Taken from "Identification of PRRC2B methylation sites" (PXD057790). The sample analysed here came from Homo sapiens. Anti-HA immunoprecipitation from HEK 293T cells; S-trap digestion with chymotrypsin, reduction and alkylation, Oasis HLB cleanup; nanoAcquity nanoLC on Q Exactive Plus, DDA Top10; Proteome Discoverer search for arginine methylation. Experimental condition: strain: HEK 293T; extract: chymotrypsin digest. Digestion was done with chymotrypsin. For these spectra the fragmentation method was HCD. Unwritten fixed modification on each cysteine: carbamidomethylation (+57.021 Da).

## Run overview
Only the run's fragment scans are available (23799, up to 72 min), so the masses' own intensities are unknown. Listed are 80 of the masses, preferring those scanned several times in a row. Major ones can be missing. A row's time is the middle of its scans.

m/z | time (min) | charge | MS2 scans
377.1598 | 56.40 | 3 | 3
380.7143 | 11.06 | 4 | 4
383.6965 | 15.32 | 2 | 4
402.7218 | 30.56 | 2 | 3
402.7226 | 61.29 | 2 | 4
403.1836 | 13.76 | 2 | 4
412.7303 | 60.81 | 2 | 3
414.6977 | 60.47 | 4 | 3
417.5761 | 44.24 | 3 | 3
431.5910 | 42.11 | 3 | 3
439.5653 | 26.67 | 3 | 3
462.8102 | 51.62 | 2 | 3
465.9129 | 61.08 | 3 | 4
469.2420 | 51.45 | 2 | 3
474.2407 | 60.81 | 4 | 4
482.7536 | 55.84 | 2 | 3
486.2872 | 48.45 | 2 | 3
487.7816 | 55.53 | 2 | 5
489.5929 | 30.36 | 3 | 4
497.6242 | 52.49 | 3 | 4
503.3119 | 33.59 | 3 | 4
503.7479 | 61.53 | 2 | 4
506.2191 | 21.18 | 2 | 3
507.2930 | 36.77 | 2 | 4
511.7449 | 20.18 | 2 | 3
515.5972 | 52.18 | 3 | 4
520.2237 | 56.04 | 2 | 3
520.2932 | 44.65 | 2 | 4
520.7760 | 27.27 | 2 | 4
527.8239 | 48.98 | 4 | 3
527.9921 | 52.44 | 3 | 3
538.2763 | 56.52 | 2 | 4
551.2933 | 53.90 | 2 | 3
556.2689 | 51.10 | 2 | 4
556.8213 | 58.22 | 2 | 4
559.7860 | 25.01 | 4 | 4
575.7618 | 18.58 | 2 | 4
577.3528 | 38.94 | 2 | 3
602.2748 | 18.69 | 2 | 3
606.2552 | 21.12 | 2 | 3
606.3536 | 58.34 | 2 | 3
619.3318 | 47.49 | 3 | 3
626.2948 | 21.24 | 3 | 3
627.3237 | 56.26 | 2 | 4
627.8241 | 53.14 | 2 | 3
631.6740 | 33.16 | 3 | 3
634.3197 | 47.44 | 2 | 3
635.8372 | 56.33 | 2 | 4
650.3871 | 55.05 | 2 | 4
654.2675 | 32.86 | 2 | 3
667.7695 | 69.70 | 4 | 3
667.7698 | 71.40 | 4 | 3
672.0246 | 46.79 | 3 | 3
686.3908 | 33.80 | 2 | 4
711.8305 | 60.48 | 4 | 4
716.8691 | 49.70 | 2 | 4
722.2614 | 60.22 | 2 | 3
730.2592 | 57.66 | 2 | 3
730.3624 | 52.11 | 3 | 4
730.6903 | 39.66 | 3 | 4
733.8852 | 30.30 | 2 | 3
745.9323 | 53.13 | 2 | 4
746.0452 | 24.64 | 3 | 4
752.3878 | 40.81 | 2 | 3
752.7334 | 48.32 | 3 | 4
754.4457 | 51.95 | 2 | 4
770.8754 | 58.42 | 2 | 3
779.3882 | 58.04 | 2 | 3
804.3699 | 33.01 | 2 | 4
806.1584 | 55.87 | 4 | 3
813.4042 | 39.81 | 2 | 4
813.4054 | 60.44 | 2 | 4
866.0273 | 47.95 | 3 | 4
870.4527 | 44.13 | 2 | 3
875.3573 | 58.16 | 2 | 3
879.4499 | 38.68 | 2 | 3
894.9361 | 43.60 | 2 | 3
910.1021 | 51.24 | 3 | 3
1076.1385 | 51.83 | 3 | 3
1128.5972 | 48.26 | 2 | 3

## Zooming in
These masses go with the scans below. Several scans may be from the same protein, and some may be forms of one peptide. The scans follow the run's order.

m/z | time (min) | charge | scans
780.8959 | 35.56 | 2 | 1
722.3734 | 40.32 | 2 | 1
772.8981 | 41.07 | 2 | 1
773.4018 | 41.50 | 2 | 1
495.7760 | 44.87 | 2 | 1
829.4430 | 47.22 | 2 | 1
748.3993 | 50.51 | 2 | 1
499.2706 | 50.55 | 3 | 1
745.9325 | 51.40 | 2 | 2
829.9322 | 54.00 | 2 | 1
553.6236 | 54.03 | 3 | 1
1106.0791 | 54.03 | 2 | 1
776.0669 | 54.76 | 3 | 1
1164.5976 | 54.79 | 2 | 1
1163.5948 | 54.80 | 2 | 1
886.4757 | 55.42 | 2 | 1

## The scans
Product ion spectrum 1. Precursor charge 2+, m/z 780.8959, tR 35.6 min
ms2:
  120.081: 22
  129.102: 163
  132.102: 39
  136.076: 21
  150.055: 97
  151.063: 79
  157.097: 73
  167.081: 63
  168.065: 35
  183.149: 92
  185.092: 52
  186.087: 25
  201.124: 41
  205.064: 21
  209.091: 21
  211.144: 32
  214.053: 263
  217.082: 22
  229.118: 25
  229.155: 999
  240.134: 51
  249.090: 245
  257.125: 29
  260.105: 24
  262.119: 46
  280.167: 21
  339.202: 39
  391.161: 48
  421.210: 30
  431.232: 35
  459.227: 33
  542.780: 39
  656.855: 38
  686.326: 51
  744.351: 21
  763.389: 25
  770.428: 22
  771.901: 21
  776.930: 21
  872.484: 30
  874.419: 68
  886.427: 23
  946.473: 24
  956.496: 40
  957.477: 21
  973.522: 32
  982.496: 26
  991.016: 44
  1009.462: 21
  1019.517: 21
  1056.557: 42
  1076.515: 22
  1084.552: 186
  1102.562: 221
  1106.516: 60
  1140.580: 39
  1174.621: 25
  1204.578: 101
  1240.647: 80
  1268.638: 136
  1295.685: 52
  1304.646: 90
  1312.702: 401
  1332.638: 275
Fragment matches: 229.155: y2+ | 1312.702: y12+ | 1332.638: b12+ | 249.090: b2+ | 1102.562: y10+ | 1084.552: y10-H2O+ | 1268.638: b12-CH4SO+ | 1204.578: b11+ | 1304.646: a12+ | 1295.685: y12-NH3+ | 185.092: b2-CH4SO+ | 339.202: y3-H2O+ | 542.780: y10-H2O++ | 132.102: y1+ | 1140.580: b11-CH4SO+ | 656.855: y12++ | 431.232: a4+ | 459.227: b4+ | 211.144: y2-H2O+ | 257.125: internal-QQ | 186.087: internal-GQ | 1076.515: b10+ | 136.076: imm(Y)
Matches:
- TM(+15.99)PLPRYGSGQQPL	99%
Source protein: Protein PRRC2B (PRRC2B, Q5JSZ5)

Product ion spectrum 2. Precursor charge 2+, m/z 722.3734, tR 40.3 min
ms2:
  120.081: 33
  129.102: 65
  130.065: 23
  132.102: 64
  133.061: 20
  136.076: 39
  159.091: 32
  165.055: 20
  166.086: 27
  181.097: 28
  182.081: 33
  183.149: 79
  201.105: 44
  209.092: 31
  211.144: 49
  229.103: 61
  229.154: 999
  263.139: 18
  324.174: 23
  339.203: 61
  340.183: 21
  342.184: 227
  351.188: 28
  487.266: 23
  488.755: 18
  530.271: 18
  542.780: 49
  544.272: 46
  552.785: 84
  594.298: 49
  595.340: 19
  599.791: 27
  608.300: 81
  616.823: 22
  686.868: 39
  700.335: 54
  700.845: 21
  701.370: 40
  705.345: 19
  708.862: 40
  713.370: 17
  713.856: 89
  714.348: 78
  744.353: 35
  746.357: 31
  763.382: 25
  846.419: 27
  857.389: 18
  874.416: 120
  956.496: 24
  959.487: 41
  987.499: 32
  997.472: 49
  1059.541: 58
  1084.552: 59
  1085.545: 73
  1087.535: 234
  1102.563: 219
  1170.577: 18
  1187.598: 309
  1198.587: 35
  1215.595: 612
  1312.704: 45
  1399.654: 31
Against scan 1, this peptide measures about 117.05 Da lighter. The peaks in common include that scan's y1+, y2+, y10+ and y12+. Shifted by that mass: that scan's b4+ to 342.184 (b3+ here), b11+ to 1087.535 (b10+ here), b12+ to 1215.595 (b11+ here).
Fragment matches: 229.154: y2+ | 1215.595: b11+ | 1187.598: a11+ | 1087.535: b10+ | 342.184: b3+ | 1102.563: y10+ | 713.856: parent-NH3++ | 608.300: b11++ | 1085.545: y10-NH3+ | 132.102: y1+ | 229.103: b2+ | 339.203: y3-H2O+ | 1084.552: y10-H2O+ | 1059.541: a10+ | 211.144: y2-H2O+ | 542.780: y10-H2O++ | 544.272: b10++ | 1312.704: y12+ | 201.105: a2+ | 136.076: imm(Y) | 987.499: y9-H2O+ | 599.791: b11-NH3++ | 324.174: b3-H2O+ | 340.183: y3-NH3+ | 595.340: b5+ | 713.370: parent-H2O++
Matches:
- MPLPRYGSGQQPL	99%
Source protein: Protein PRRC2B (PRRC2B, Q5JSZ5)

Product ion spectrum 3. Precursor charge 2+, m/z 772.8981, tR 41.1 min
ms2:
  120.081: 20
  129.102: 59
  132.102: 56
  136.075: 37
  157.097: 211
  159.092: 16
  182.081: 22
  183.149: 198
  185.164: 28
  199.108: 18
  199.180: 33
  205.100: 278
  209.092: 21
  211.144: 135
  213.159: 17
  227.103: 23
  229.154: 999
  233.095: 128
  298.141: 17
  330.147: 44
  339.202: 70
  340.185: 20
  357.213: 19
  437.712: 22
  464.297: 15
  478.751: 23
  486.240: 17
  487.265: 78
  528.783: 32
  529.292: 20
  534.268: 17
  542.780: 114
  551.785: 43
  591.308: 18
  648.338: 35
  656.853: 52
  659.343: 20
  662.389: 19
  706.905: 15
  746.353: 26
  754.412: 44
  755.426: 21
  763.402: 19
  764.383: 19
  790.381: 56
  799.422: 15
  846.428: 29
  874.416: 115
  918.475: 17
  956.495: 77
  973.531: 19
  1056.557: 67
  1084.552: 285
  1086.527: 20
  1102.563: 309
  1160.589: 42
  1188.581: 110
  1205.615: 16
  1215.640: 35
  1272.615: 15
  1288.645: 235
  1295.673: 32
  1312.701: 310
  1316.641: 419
Compared with scan 1, the neutral mass is about 16.00 Da lighter. The peaks in common include scan 1's y1+, y2+, y10+, y12+ and y12++. Shifted by that mass: that scan's b2+ to 233.095, b11+ to 1188.581, b12+ to 1316.641.
Fragment matches: 229.154: y2+ | 1316.641: b12+ | 1312.701: y12+ | 1102.563: y10+ | 1084.552: y10-H2O+ | 205.100: a2+ | 1288.645: a12+ | 211.144: y2-H2O+ | 233.095: b2+ | 542.780: y10-H2O++ | 1188.581: b11+ | 339.202: y3-H2O+ | 132.102: y1+ | 656.853: y12++ | 330.147: b3+ | 551.785: y10++ | 1160.589: a11+ | 136.075: imm(Y) | 648.338: y12-NH3++ | 1215.640: y11+ | 1295.673: y12-NH3+ | 340.185: y3-NH3+ | 357.213: y3+ | 764.383: parent-NH3++ | 464.297: internal-PLPR
Matches:
- TMPLPRYGSGQQPL	90%
Source protein: Protein PRRC2B (PRRC2B, Q5JSZ5)

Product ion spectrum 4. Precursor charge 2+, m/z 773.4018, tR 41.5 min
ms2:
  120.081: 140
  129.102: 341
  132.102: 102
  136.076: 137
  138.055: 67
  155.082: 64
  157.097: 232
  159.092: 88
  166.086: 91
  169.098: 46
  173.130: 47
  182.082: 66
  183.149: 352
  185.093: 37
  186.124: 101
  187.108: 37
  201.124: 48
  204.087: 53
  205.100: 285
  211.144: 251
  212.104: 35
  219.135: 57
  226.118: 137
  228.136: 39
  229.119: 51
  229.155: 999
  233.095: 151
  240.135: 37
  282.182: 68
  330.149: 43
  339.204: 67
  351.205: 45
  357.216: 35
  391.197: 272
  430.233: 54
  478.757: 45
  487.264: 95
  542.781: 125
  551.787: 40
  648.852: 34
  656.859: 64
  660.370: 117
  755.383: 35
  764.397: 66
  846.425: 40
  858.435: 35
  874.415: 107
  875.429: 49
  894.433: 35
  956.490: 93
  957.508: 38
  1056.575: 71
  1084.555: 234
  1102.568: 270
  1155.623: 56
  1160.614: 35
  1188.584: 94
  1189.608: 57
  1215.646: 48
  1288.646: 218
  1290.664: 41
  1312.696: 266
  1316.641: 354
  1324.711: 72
Fragment matches: 229.155: y2+ | 1316.641: b12+ | 205.100: a2+ | 1102.568: y10+ | 1312.696: y12+ | 211.144: y2-H2O+ | 1084.555: y10-H2O+ | 1288.646: a12+ | 233.095: b2+ | 226.118: internal-QP | 136.076: imm(Y) | 542.781: y10-H2O++ | 132.102: y1+ | 1188.584: b11+ | 339.204: y3-H2O+ | 764.397: parent-NH3++ | 656.859: y12++ | 430.233: b7++ | 1215.646: y11+ | 330.149: b3+ | 551.787: y10++ | 357.216: y3+
Matches:
- TMPLPRYGSGQQPL with an M+1 precursor	99%
Source protein: Protein PRRC2B (PRRC2B, Q5JSZ5)

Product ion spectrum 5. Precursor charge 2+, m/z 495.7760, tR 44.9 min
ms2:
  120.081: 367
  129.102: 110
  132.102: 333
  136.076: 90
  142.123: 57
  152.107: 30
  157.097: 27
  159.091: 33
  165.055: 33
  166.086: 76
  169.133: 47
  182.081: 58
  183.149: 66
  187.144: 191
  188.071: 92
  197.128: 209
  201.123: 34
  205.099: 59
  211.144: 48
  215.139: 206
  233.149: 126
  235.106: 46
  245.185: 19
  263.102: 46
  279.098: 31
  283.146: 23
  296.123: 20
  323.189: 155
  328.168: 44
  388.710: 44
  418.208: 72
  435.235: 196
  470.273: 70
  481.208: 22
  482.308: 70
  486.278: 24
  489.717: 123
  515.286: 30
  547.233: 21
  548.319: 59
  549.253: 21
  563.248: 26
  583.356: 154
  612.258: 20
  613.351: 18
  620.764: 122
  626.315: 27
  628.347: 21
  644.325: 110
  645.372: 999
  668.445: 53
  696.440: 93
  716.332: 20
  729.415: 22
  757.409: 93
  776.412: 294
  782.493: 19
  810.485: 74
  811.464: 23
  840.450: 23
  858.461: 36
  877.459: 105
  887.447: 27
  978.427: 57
Fragment matches: 645.372: y5+ | 776.412: y6+ | 197.128: b2-H2O+ | 215.139: b2+ | 435.235: y3+ | 187.144: a2+ | 323.189: y5++ | 877.459: y7+ | 136.076: imm(Y) | 418.208: y3-NH3+ | 183.149: internal-PL-CO | 548.319: y4+ | 182.081: y1+ | 211.144: internal-PL | 388.710: y6++ | 328.168: b3-H2O+ | 628.347: y5-NH3+
Matches:
- LTMPLPRY	99%
Source protein: Protein PRRC2B (PRRC2B, Q5JSZ5)

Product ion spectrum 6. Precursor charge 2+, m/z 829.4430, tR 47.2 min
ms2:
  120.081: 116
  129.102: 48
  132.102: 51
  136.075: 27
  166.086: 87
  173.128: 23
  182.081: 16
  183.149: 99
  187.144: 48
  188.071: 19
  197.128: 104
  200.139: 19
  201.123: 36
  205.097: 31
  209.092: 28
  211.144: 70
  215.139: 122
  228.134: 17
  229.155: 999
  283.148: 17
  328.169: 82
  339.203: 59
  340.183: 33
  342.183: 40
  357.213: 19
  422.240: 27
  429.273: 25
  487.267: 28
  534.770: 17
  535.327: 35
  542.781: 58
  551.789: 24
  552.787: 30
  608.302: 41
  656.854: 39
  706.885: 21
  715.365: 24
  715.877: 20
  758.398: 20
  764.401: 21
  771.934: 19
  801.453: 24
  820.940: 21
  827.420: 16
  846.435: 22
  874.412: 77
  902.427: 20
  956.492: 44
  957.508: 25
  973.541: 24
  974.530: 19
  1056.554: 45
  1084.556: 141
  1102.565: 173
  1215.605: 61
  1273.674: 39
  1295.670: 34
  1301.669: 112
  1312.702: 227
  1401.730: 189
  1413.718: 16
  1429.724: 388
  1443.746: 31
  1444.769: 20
Against scan 3, this peptide measures about 113.09 Da heavier. The peaks in common include that scan's y1+, y2+, y3+, y10+, y10++, y12+ and y12++. Moved by the same mass: scan 3's b11+ to 1301.669 (b12+ here), b12+ to 1429.724 (b13+ here).
Fragment matches: 229.155: y2+ | 1429.724: b13+ | 1312.702: y12+ | 1401.730: a13+ | 1102.565: y10+ | 1084.556: y10-H2O+ | 215.139: b2+ | 1301.669: b12+ | 197.128: b2-H2O+ | 328.169: b3-H2O+ | 211.144: y2-H2O+ | 339.203: y3-H2O+ | 542.781: y10-H2O++ | 132.102: y1+ | 187.144: a2+ | 342.183: internal-MPL | 656.854: y12++ | 1273.674: a12+ | 1295.670: y12-NH3+ | 340.183: y3-NH3+ | 1443.746: y13+ | 136.075: imm(Y) | 715.365: b13++ | 551.789: y10++ | 357.213: y3+
Matches:
- LTMPLPRYGSGQQPL	90%
Source protein: Protein PRRC2B (PRRC2B, Q5JSZ5)

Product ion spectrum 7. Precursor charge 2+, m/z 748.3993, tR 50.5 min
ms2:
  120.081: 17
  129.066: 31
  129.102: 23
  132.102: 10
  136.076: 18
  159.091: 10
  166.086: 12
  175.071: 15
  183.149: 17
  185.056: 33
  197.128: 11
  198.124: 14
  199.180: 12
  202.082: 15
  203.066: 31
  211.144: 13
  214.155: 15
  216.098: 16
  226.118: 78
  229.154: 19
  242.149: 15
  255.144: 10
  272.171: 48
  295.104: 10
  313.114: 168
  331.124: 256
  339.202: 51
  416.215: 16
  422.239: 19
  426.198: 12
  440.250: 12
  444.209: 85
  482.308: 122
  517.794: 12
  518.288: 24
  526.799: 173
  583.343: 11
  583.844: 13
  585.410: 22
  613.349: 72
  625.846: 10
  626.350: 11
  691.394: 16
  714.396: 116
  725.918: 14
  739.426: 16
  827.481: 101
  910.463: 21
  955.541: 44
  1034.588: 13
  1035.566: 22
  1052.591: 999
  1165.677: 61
Fragment matches: 1052.591: y9+ | 331.124: b3+ | 526.799: y9++ | 313.114: b3-H2O+ | 482.308: y4+ | 714.396: y6+ | 827.481: y7+ | 444.209: b4+ | 226.118: internal-PQ | 613.349: y5+ | 1165.677: y10+ | 339.202: internal-QLP | 272.171: y2+ | 955.541: y8+ | 185.056: b2-H2O+ | 203.066: b2+ | 518.288: y9-NH3++ | 1035.566: y9-NH3+ | 183.149: internal-LP-CO | 416.215: a4+ | 216.098: internal-SQ | 242.149: internal-QL | 214.155: internal-QL-CO | 175.071: a2+ | 198.124: internal-PQ-CO | 583.844: y10++ M+1 | 211.144: internal-LP | 1034.588: y9-H2O+ | 440.250: internal-PQLT | 517.794: y9-H2O++ | 426.198: b4-H2O+ | 583.343: y10++ | 255.144: y2-NH3+
Matches:
- DSQLPQLTMPLPR	99%
Source protein: Protein PRRC2B (PRRC2B, Q5JSZ5)

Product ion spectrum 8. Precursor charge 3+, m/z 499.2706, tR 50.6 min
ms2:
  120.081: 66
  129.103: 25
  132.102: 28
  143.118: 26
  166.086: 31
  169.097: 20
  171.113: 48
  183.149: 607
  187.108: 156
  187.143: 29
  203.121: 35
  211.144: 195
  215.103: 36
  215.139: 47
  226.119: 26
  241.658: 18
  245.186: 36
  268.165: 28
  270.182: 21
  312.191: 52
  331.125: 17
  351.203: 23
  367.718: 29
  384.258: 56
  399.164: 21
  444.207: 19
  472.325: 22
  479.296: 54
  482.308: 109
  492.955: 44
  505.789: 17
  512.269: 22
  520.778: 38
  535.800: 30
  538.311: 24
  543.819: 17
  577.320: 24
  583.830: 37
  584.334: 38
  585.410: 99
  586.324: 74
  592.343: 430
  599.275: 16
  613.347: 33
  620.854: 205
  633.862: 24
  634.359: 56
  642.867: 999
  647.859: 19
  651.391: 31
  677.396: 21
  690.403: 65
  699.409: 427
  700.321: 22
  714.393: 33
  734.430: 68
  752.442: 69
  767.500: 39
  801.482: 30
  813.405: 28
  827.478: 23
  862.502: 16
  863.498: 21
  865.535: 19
Fragment matches: 482.308: y4+ | 613.347: y5+ | 714.393: y6+ | 827.478: y7+ | 444.207: b4+ | 241.658: y4++ | 331.125: b3+
Matches:
- DSQLPQLTMPLPR	45%
Source protein: Protein PRRC2B (PRRC2B, Q5JSZ5), if the peptide is right

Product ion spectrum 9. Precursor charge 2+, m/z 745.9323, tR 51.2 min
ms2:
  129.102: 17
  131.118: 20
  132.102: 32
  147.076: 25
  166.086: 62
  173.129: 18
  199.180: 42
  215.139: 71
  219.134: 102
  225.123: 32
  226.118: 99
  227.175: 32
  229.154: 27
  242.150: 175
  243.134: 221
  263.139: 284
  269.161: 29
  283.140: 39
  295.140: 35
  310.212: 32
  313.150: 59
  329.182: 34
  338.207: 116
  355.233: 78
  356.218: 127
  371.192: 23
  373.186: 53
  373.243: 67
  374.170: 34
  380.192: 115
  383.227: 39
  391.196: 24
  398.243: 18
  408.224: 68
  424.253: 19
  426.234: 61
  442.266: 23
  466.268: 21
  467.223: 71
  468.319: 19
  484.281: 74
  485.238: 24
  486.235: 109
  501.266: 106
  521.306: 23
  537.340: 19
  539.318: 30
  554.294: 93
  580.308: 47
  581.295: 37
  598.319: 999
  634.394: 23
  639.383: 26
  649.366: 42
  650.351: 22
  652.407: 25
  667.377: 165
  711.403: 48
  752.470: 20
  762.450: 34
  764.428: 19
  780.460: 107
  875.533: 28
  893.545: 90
Fragment matches: 598.319: y6+ | 667.377: internal-PQSIQL | 380.192: internal-PPGQ | 780.460: b7+ | 501.266: y5+ | 219.134: y2+ | 554.294: internal-PQSIQ | 893.545: b8+ | 355.233: internal-IQL | 467.223: internal-PPGQS | 426.234: internal-LPQS | 313.150: internal-PQS | 711.403: y7+ | 580.308: y6-H2O+ | 199.180: a2+ | 283.140: internal-PGQ | 581.295: y6-NH3+ | 295.140: internal-PQS-H2O | 762.450: b7-H2O+ | 329.182: y3-H2O+ | 227.175: b2+ | 132.102: y1+ | 539.318: b5+ | 875.533: b8-H2O+ | 652.407: b6+ | 634.394: b6-H2O+ | 521.306: b5-H2O+ | 442.266: internal-SIQL | 752.470: a7+
Matches:
- ILPQSIQLPPGQSL	98%
Source protein: Protein PRRC2B (PRRC2B, Q5JSZ5)

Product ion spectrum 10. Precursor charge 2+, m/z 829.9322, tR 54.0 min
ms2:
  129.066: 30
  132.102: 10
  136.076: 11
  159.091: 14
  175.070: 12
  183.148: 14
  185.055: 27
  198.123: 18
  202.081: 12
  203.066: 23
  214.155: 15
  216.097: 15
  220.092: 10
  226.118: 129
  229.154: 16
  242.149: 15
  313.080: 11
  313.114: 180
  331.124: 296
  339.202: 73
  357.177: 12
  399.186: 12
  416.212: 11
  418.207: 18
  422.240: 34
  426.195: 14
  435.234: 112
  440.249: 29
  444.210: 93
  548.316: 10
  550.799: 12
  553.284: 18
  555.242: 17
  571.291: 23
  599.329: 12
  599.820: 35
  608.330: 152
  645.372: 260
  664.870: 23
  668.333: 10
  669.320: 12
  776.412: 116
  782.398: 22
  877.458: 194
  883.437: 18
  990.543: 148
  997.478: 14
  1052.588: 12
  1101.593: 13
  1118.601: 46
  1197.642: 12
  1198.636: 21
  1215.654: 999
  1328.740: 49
Against scan 7, the neutral mass is about 163.07 Da heavier. Recurring here: that scan's b2+, b3+ and b4+. Moved by the same mass: scan 7's y2+ to 435.234 (y3+ here), y4+ to 645.372 (y5+ here), y5+ to 776.412 (y6+ here), y6+ to 877.458 (y7+ here), y7+ to 990.543 (y8+ here).
Fragment matches: 1215.654: y10+ | 331.124: b3+ | 645.372: y5+ | 877.458: y7+ | 313.114: b3-H2O+ | 608.330: y10++ | 990.543: y8+ | 226.118: internal-PQ | 776.412: y6+ | 435.234: y3+ | 444.210: b4+ | 339.202: internal-QLP | 1328.740: y11+ | 1118.601: y9+ | 599.820: y10-NH3++ | 440.249: internal-PQLT | 185.055: b2-H2O+ | 664.870: y11++ | 203.066: b2+ | 571.291: internal-PQLTM | 782.398: b7+ | 1198.636: y10-NH3+ | 418.207: y3-NH3+ | 198.123: internal-PQ-CO | 242.149: internal-QL | 214.155: internal-QL-CO | 216.097: internal-SQ | 426.195: b4-H2O+ | 1197.642: y10-H2O+ | 550.799: y9-H2O++ | 175.070: a2+ | 599.329: y10-H2O++ | 669.320: b6+ | 416.212: a4+ | 136.076: imm(Y) | 548.316: y4+
Matches:
- DSQLPQLTMPLPRY	99%
Source protein: Protein PRRC2B (PRRC2B, Q5JSZ5)

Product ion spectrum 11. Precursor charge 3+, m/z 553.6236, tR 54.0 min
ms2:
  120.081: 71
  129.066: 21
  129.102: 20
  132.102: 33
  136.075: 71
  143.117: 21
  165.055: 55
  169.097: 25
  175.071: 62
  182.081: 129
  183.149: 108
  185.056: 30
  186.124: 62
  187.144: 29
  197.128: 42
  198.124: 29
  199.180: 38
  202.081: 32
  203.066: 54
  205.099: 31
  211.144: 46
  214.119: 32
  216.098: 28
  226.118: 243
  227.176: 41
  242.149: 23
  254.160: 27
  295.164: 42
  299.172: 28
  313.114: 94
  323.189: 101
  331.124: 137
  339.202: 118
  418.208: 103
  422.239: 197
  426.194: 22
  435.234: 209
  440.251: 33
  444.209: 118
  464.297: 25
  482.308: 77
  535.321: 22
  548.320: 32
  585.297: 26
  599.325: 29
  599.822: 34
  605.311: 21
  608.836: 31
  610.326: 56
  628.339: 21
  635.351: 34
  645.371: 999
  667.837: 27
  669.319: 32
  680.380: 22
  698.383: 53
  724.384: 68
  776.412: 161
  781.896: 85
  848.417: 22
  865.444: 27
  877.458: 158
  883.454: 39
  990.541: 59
Same neutral mass as scan 10, at another charge and at about the same time. Shared peaks include that scan's b4+, b6+, y3+, y4+, y5+, y6+, y7+ and y8+.
Fragment matches: 645.371: y5+ | 226.118: internal-PQ | 435.234: y3+ | 776.412: y6+ | 877.458: y7+ | 331.124: b3+ | 182.081: y1+ | 339.202: internal-QLP | 444.209: b4+ | 183.149: internal-LP-CO | 418.208: y3-NH3+ | 323.189: y5++ | 313.114: b3-H2O+ | 136.075: imm(Y) | 175.071: a2+ | 990.541: y8+ | 203.066: b2+ | 211.144: internal-LP | 883.454: b8+ | 599.822: y10-NH3++ | 440.251: internal-PQLT | 548.320: y4+ | 669.319: b6+ | 185.056: b2-H2O+ | 198.124: internal-PQ-CO | 599.325: y10-H2O++ | 216.098: internal-SQ | 865.444: b8-H2O+ | 254.160: internal-PR | 464.297: internal-PLPR | 242.149: internal-QL | 426.194: b4-H2O+ | 628.339: y5-NH3+
Matches:
- DSQLPQLTMPLPRY	99%
Source protein: Protein PRRC2B (PRRC2B, Q5JSZ5)

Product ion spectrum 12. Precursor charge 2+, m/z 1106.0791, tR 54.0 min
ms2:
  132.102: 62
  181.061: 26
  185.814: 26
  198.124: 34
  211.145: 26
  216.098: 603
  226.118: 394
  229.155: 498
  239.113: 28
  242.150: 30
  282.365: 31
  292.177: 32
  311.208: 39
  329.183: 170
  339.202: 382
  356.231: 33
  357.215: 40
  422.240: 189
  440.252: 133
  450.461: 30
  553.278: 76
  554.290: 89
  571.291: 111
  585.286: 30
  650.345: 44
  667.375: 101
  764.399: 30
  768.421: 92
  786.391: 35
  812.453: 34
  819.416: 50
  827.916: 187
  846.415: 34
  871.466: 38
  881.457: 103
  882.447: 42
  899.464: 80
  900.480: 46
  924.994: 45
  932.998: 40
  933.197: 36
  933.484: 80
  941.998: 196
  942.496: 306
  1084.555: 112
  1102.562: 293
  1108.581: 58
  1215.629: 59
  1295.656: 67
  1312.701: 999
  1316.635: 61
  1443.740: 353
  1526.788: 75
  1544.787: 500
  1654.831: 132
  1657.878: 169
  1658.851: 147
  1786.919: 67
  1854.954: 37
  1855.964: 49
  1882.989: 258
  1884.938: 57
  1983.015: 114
Against scan 6, this peptide measures about 553.27 Da heavier. The peaks in common include that scan's y1+, y2+, y3+, y10+, y12+ and y13+. Moved by the same mass: scan 6's b2+ to 768.421 (b7+ here), b12+ to 1854.954 (b17+ here), b13+ to 1983.015 (b18+ here).
Fragment matches: 1312.701: y12+ | 216.098: b2+ | 1544.787: y14+ | 229.155: y2+ | 226.118: internal-PQ | 339.202: y3-H2O+ | 1443.740: y13+ | 942.496: y17++ M+1 | 1102.562: y10+ | 1882.989: y17+ | 941.998: y17++ | 329.183: b3+ | 1657.878: y15+ | 440.252: internal-PQLT | 1983.015: b18+ | 1084.555: y10-H2O+ | 571.291: internal-PQLTM | 881.457: b8-H2O+ | 667.375: b6+ | 768.421: b7+ | 554.290: b5+ | 899.464: b8+ | 933.484: y17-NH3++ | 1526.788: y14-H2O+ | 132.102: y1+ | 1855.964: b17+ M+1 | 650.345: b6-NH3+ | 882.447: b8-NH3+ | 357.215: y3+ | 932.998: y17-H2O++ | 871.466: a8+ | 1854.954: b17+ | 198.124: internal-PQ-CO | 242.150: internal-QL | 211.145: y2-H2O+
Matches:
- SQLPQLTMPLPRYGSGQQPL	99%
Source protein: Protein PRRC2B (PRRC2B, Q5JSZ5)

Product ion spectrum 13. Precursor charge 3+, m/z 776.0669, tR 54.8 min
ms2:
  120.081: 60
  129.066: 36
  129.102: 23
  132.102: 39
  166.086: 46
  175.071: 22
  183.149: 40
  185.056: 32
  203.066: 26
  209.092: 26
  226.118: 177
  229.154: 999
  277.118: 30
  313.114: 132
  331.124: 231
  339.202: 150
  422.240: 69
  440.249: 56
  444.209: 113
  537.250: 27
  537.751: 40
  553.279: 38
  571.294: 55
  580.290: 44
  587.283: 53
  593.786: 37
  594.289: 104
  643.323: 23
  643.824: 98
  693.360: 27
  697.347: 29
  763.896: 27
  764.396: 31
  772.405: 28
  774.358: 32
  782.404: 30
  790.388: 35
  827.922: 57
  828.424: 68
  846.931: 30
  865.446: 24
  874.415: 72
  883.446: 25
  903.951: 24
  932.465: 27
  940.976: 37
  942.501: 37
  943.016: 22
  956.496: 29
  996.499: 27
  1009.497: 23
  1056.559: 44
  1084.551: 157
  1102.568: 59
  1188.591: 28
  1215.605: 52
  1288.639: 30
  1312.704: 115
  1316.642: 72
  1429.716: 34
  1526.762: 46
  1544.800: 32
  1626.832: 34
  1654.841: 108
Compared with scan 12, the neutral mass is about 115.04 Da heavier. The peaks in common include scan 12's y1+, y2+, y10+, y12+ and y14+. Shifted by that mass: scan 12's b2+ to 331.124 (b3+ here), b3+ to 444.209 (b4+ here), b6+ to 782.404 (b7+ here), b7+ to 883.446 (b8+ here).
Fragment matches: 229.154: y2+ | 331.124: b3+ | 226.118: internal-PQ | 1084.551: y10-H2O+ | 339.202: y3-H2O+ | 313.114: b3-H2O+ | 1312.704: y12+ | 444.209: b4+ | 1102.568: y10+ | 440.249: internal-PQLT | 571.294: internal-PQLTM | 132.102: y1+ | 1544.800: y14+ | 185.056: b2-H2O+ | 764.396: b7-H2O+ | 782.404: b7+ | 763.896: y14-H2O++ | 203.066: b2+ | 883.446: b8+ | 865.446: b8-H2O+ | 175.071: a2+
Matches:
- DSQLPQLTMPLPRYGSGQQPL	90%
Source protein: Protein PRRC2B (PRRC2B, Q5JSZ5)

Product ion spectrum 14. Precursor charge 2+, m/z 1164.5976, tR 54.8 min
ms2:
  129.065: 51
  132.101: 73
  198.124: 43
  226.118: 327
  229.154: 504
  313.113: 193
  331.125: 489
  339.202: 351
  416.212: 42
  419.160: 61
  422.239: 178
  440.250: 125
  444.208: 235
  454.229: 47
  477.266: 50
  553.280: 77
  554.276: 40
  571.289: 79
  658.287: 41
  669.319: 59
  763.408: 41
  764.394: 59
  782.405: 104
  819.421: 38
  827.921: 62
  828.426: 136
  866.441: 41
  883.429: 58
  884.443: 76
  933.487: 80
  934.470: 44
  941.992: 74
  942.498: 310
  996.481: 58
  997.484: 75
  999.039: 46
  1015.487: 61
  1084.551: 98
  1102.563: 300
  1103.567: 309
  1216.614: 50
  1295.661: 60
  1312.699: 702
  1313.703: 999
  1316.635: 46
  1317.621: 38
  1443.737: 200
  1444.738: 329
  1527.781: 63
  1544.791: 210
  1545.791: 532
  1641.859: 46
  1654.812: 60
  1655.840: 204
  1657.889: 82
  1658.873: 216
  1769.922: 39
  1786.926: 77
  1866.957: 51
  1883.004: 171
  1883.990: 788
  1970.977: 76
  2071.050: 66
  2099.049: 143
Fragment matches: 1313.703: y12+ M+1 | 1312.699: y12+ | 1545.791: y14+ M+1 | 229.154: y2+ | 331.125: b3+ | 339.202: y3-H2O+ | 1444.738: y13+ M+1 | 942.498: y17++ M+1 | 1103.567: y10+ M+1 | 1102.563: y10+ | 444.208: b4+ | 1544.791: y14+ | 1443.737: y13+ | 313.113: b3-H2O+ | 1883.004: y17+ | 440.250: internal-PQLT | 782.405: b7+ | 1084.551: y10-H2O+ | 1657.889: y15+ | 933.487: y17-NH3++ | 571.289: internal-PQLTM | 884.443: b16-NH3++ | 997.484: b9-H2O+ M+1 | 941.992: y17++ | 132.101: y1+ | 1527.781: y14-NH3+ | 1295.661: y12-NH3+ | 764.394: b7-H2O+ | 669.319: b6+ | 996.481: b9-H2O+ | 416.212: a4+
Matches:
- DSQLPQLTMPLPRYGSGQQPL with an M+2 precursor	90%
Source protein: Protein PRRC2B (PRRC2B, Q5JSZ5)

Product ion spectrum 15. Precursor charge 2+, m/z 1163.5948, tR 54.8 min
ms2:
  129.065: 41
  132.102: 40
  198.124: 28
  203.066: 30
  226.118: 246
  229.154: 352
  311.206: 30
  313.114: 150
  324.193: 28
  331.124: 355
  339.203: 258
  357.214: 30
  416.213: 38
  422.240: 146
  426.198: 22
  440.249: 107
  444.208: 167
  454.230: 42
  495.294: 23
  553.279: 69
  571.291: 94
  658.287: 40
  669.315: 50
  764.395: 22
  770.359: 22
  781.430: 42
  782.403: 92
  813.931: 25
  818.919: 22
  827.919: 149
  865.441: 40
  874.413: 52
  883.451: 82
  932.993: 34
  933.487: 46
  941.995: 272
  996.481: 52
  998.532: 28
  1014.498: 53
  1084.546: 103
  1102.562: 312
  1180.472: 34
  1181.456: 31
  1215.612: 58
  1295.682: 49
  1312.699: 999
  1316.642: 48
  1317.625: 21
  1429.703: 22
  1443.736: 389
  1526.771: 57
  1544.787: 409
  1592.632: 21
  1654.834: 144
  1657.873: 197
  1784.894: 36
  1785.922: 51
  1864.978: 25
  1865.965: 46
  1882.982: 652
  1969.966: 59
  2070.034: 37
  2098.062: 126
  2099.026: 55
Same neutral mass as scan 13, in a different charge state and at about the same time. The peaks in common include that scan's b4+, b7+, b8+, y1+, y2+, y10+, y12+ and y14+.
Fragment matches: 1312.699: y12+ | 1882.982: y17+ | 1544.787: y14+ | 1443.736: y13+ | 331.124: b3+ | 229.154: y2+ | 1102.562: y10+ | 941.995: y17++ | 339.203: y3-H2O+ | 226.118: internal-PQ | 1657.873: y15+ | 444.208: b4+ | 313.114: b3-H2O+ | 440.249: internal-PQLT | 1084.546: y10-H2O+ | 571.291: internal-PQLTM | 782.403: b7+ | 883.451: b8+ | 1969.966: b18+ | 1526.771: y14-H2O+ | 1014.498: b9+ | 996.481: b9-H2O+ | 1785.922: y16+ | 669.315: b6+ | 1295.682: y12-NH3+ | 1865.965: y17-NH3+ | 933.487: y17-NH3++ | 865.441: b8-H2O+ | 132.102: y1+ | 416.213: a4+ | 1784.894: b16+ | 932.993: y17-H2O++ | 203.066: b2+ | 357.214: y3+ | 998.532: y18++ | 198.124: internal-PQ-CO | 1864.978: y17-H2O+ | 426.198: b4-H2O+ | 764.395: b7-H2O+
Matches:
- DSQLPQLTMPLPRYGSGQQPL	99%
Source protein: Protein PRRC2B (PRRC2B, Q5JSZ5)

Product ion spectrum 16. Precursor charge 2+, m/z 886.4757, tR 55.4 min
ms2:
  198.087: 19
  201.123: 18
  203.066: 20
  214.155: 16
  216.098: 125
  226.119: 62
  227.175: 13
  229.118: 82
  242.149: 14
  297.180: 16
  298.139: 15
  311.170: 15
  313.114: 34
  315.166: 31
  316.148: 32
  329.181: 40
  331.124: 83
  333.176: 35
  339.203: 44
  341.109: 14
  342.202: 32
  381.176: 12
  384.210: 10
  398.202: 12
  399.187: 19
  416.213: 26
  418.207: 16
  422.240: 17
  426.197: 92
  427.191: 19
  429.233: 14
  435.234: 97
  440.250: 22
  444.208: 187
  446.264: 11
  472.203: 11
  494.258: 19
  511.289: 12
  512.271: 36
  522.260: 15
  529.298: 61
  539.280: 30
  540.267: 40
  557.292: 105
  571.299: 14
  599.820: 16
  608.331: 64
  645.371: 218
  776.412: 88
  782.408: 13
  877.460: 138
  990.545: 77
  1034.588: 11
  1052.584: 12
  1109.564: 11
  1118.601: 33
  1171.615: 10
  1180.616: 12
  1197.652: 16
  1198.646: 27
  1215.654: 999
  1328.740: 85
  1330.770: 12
Compared with scan 10, the neutral mass is about 113.09 Da heavier. Recurring here: scan 10's y5+, y6+, y7+, y8+, y9+, y10+, y10++ and y11+. Shifted by that mass: that scan's b2+ to 316.148 (b3+ here), b3+ to 444.208 (b4+ here), b4+ to 557.292 (b5+ here), b6+ to 782.408 (b7+ here).
Fragment matches: 1215.654: y10+ | 645.371: y5+ | 444.208: b4+ | 877.460: y7+ | 216.098: internal-SQ | 557.292: b5+ | 435.234: y3+ | 426.197: b4-H2O+ | 776.412: y6+ | 1328.740: y11+ | 331.124: internal-DSQ | 229.118: b2+ | 990.545: y8+ | 608.331: y10++ | 226.119: internal-PQ | 529.298: a5+ | 339.203: internal-QLP | 540.267: b5-NH3+ | 329.181: internal-SQL | 313.114: internal-DSQ-H2O | 1118.601: y9+ | 316.148: b3+ | 539.280: b5-H2O+ | 416.213: a4+ | 440.250: internal-PQLT | 203.066: internal-DS | 198.087: internal-SQ-H2O | 201.123: a2+ | 418.207: y3-NH3+ | 599.820: y10-NH3++ | 214.155: internal-QL-CO | 1197.652: y10-H2O+ | 298.139: b3-H2O+ | 311.170: internal-SQL-H2O | 242.149: internal-QL | 782.408: b7+ | 1109.564: b10-H2O+
Matches:
- LDSQLPQLTMPLPRY	99%
Source protein: Protein PRRC2B (PRRC2B, Q5JSZ5)

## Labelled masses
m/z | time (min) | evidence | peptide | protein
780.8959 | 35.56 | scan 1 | TM(+15.99)PLPRYGSGQQPL | PRRC2B
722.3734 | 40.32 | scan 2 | MPLPRYGSGQQPL | PRRC2B
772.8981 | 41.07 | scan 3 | TMPLPRYGSGQQPL | PRRC2B
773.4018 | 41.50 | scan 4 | TMPLPRYGSGQQPL with an M+1 precursor | PRRC2B
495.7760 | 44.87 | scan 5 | LTMPLPRY | PRRC2B
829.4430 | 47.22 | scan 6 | LTMPLPRYGSGQQPL | PRRC2B
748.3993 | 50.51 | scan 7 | DSQLPQLTMPLPR | PRRC2B
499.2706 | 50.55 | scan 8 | DSQLPQLTMPLPR (only a guess) | PRRC2B, if the peptide is right
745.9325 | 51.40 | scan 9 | ILPQSIQLPPGQSL | PRRC2B
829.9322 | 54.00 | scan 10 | DSQLPQLTMPLPRY | PRRC2B
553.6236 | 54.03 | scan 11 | DSQLPQLTMPLPRY | PRRC2B
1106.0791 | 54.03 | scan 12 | SQLPQLTMPLPRYGSGQQPL | PRRC2B
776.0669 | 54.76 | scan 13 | DSQLPQLTMPLPRYGSGQQPL | PRRC2B
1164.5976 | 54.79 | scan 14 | DSQLPQLTMPLPRYGSGQQPL with an M+2 precursor | PRRC2B
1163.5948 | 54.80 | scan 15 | DSQLPQLTMPLPRYGSGQQPL | PRRC2B
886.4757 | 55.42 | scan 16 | LDSQLPQLTMPLPRY | PRRC2B

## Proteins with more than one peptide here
- Scans 1, 2, 3, 4, 5, 6, 7, 9, 10, 11, 12, 13, 14, 15 and 16: 10 peptides of Protein PRRC2B (PRRC2B, Q5JSZ5). These scans cover residues 2069-2104 of its 2229 residues. Scan 8 may belong here too.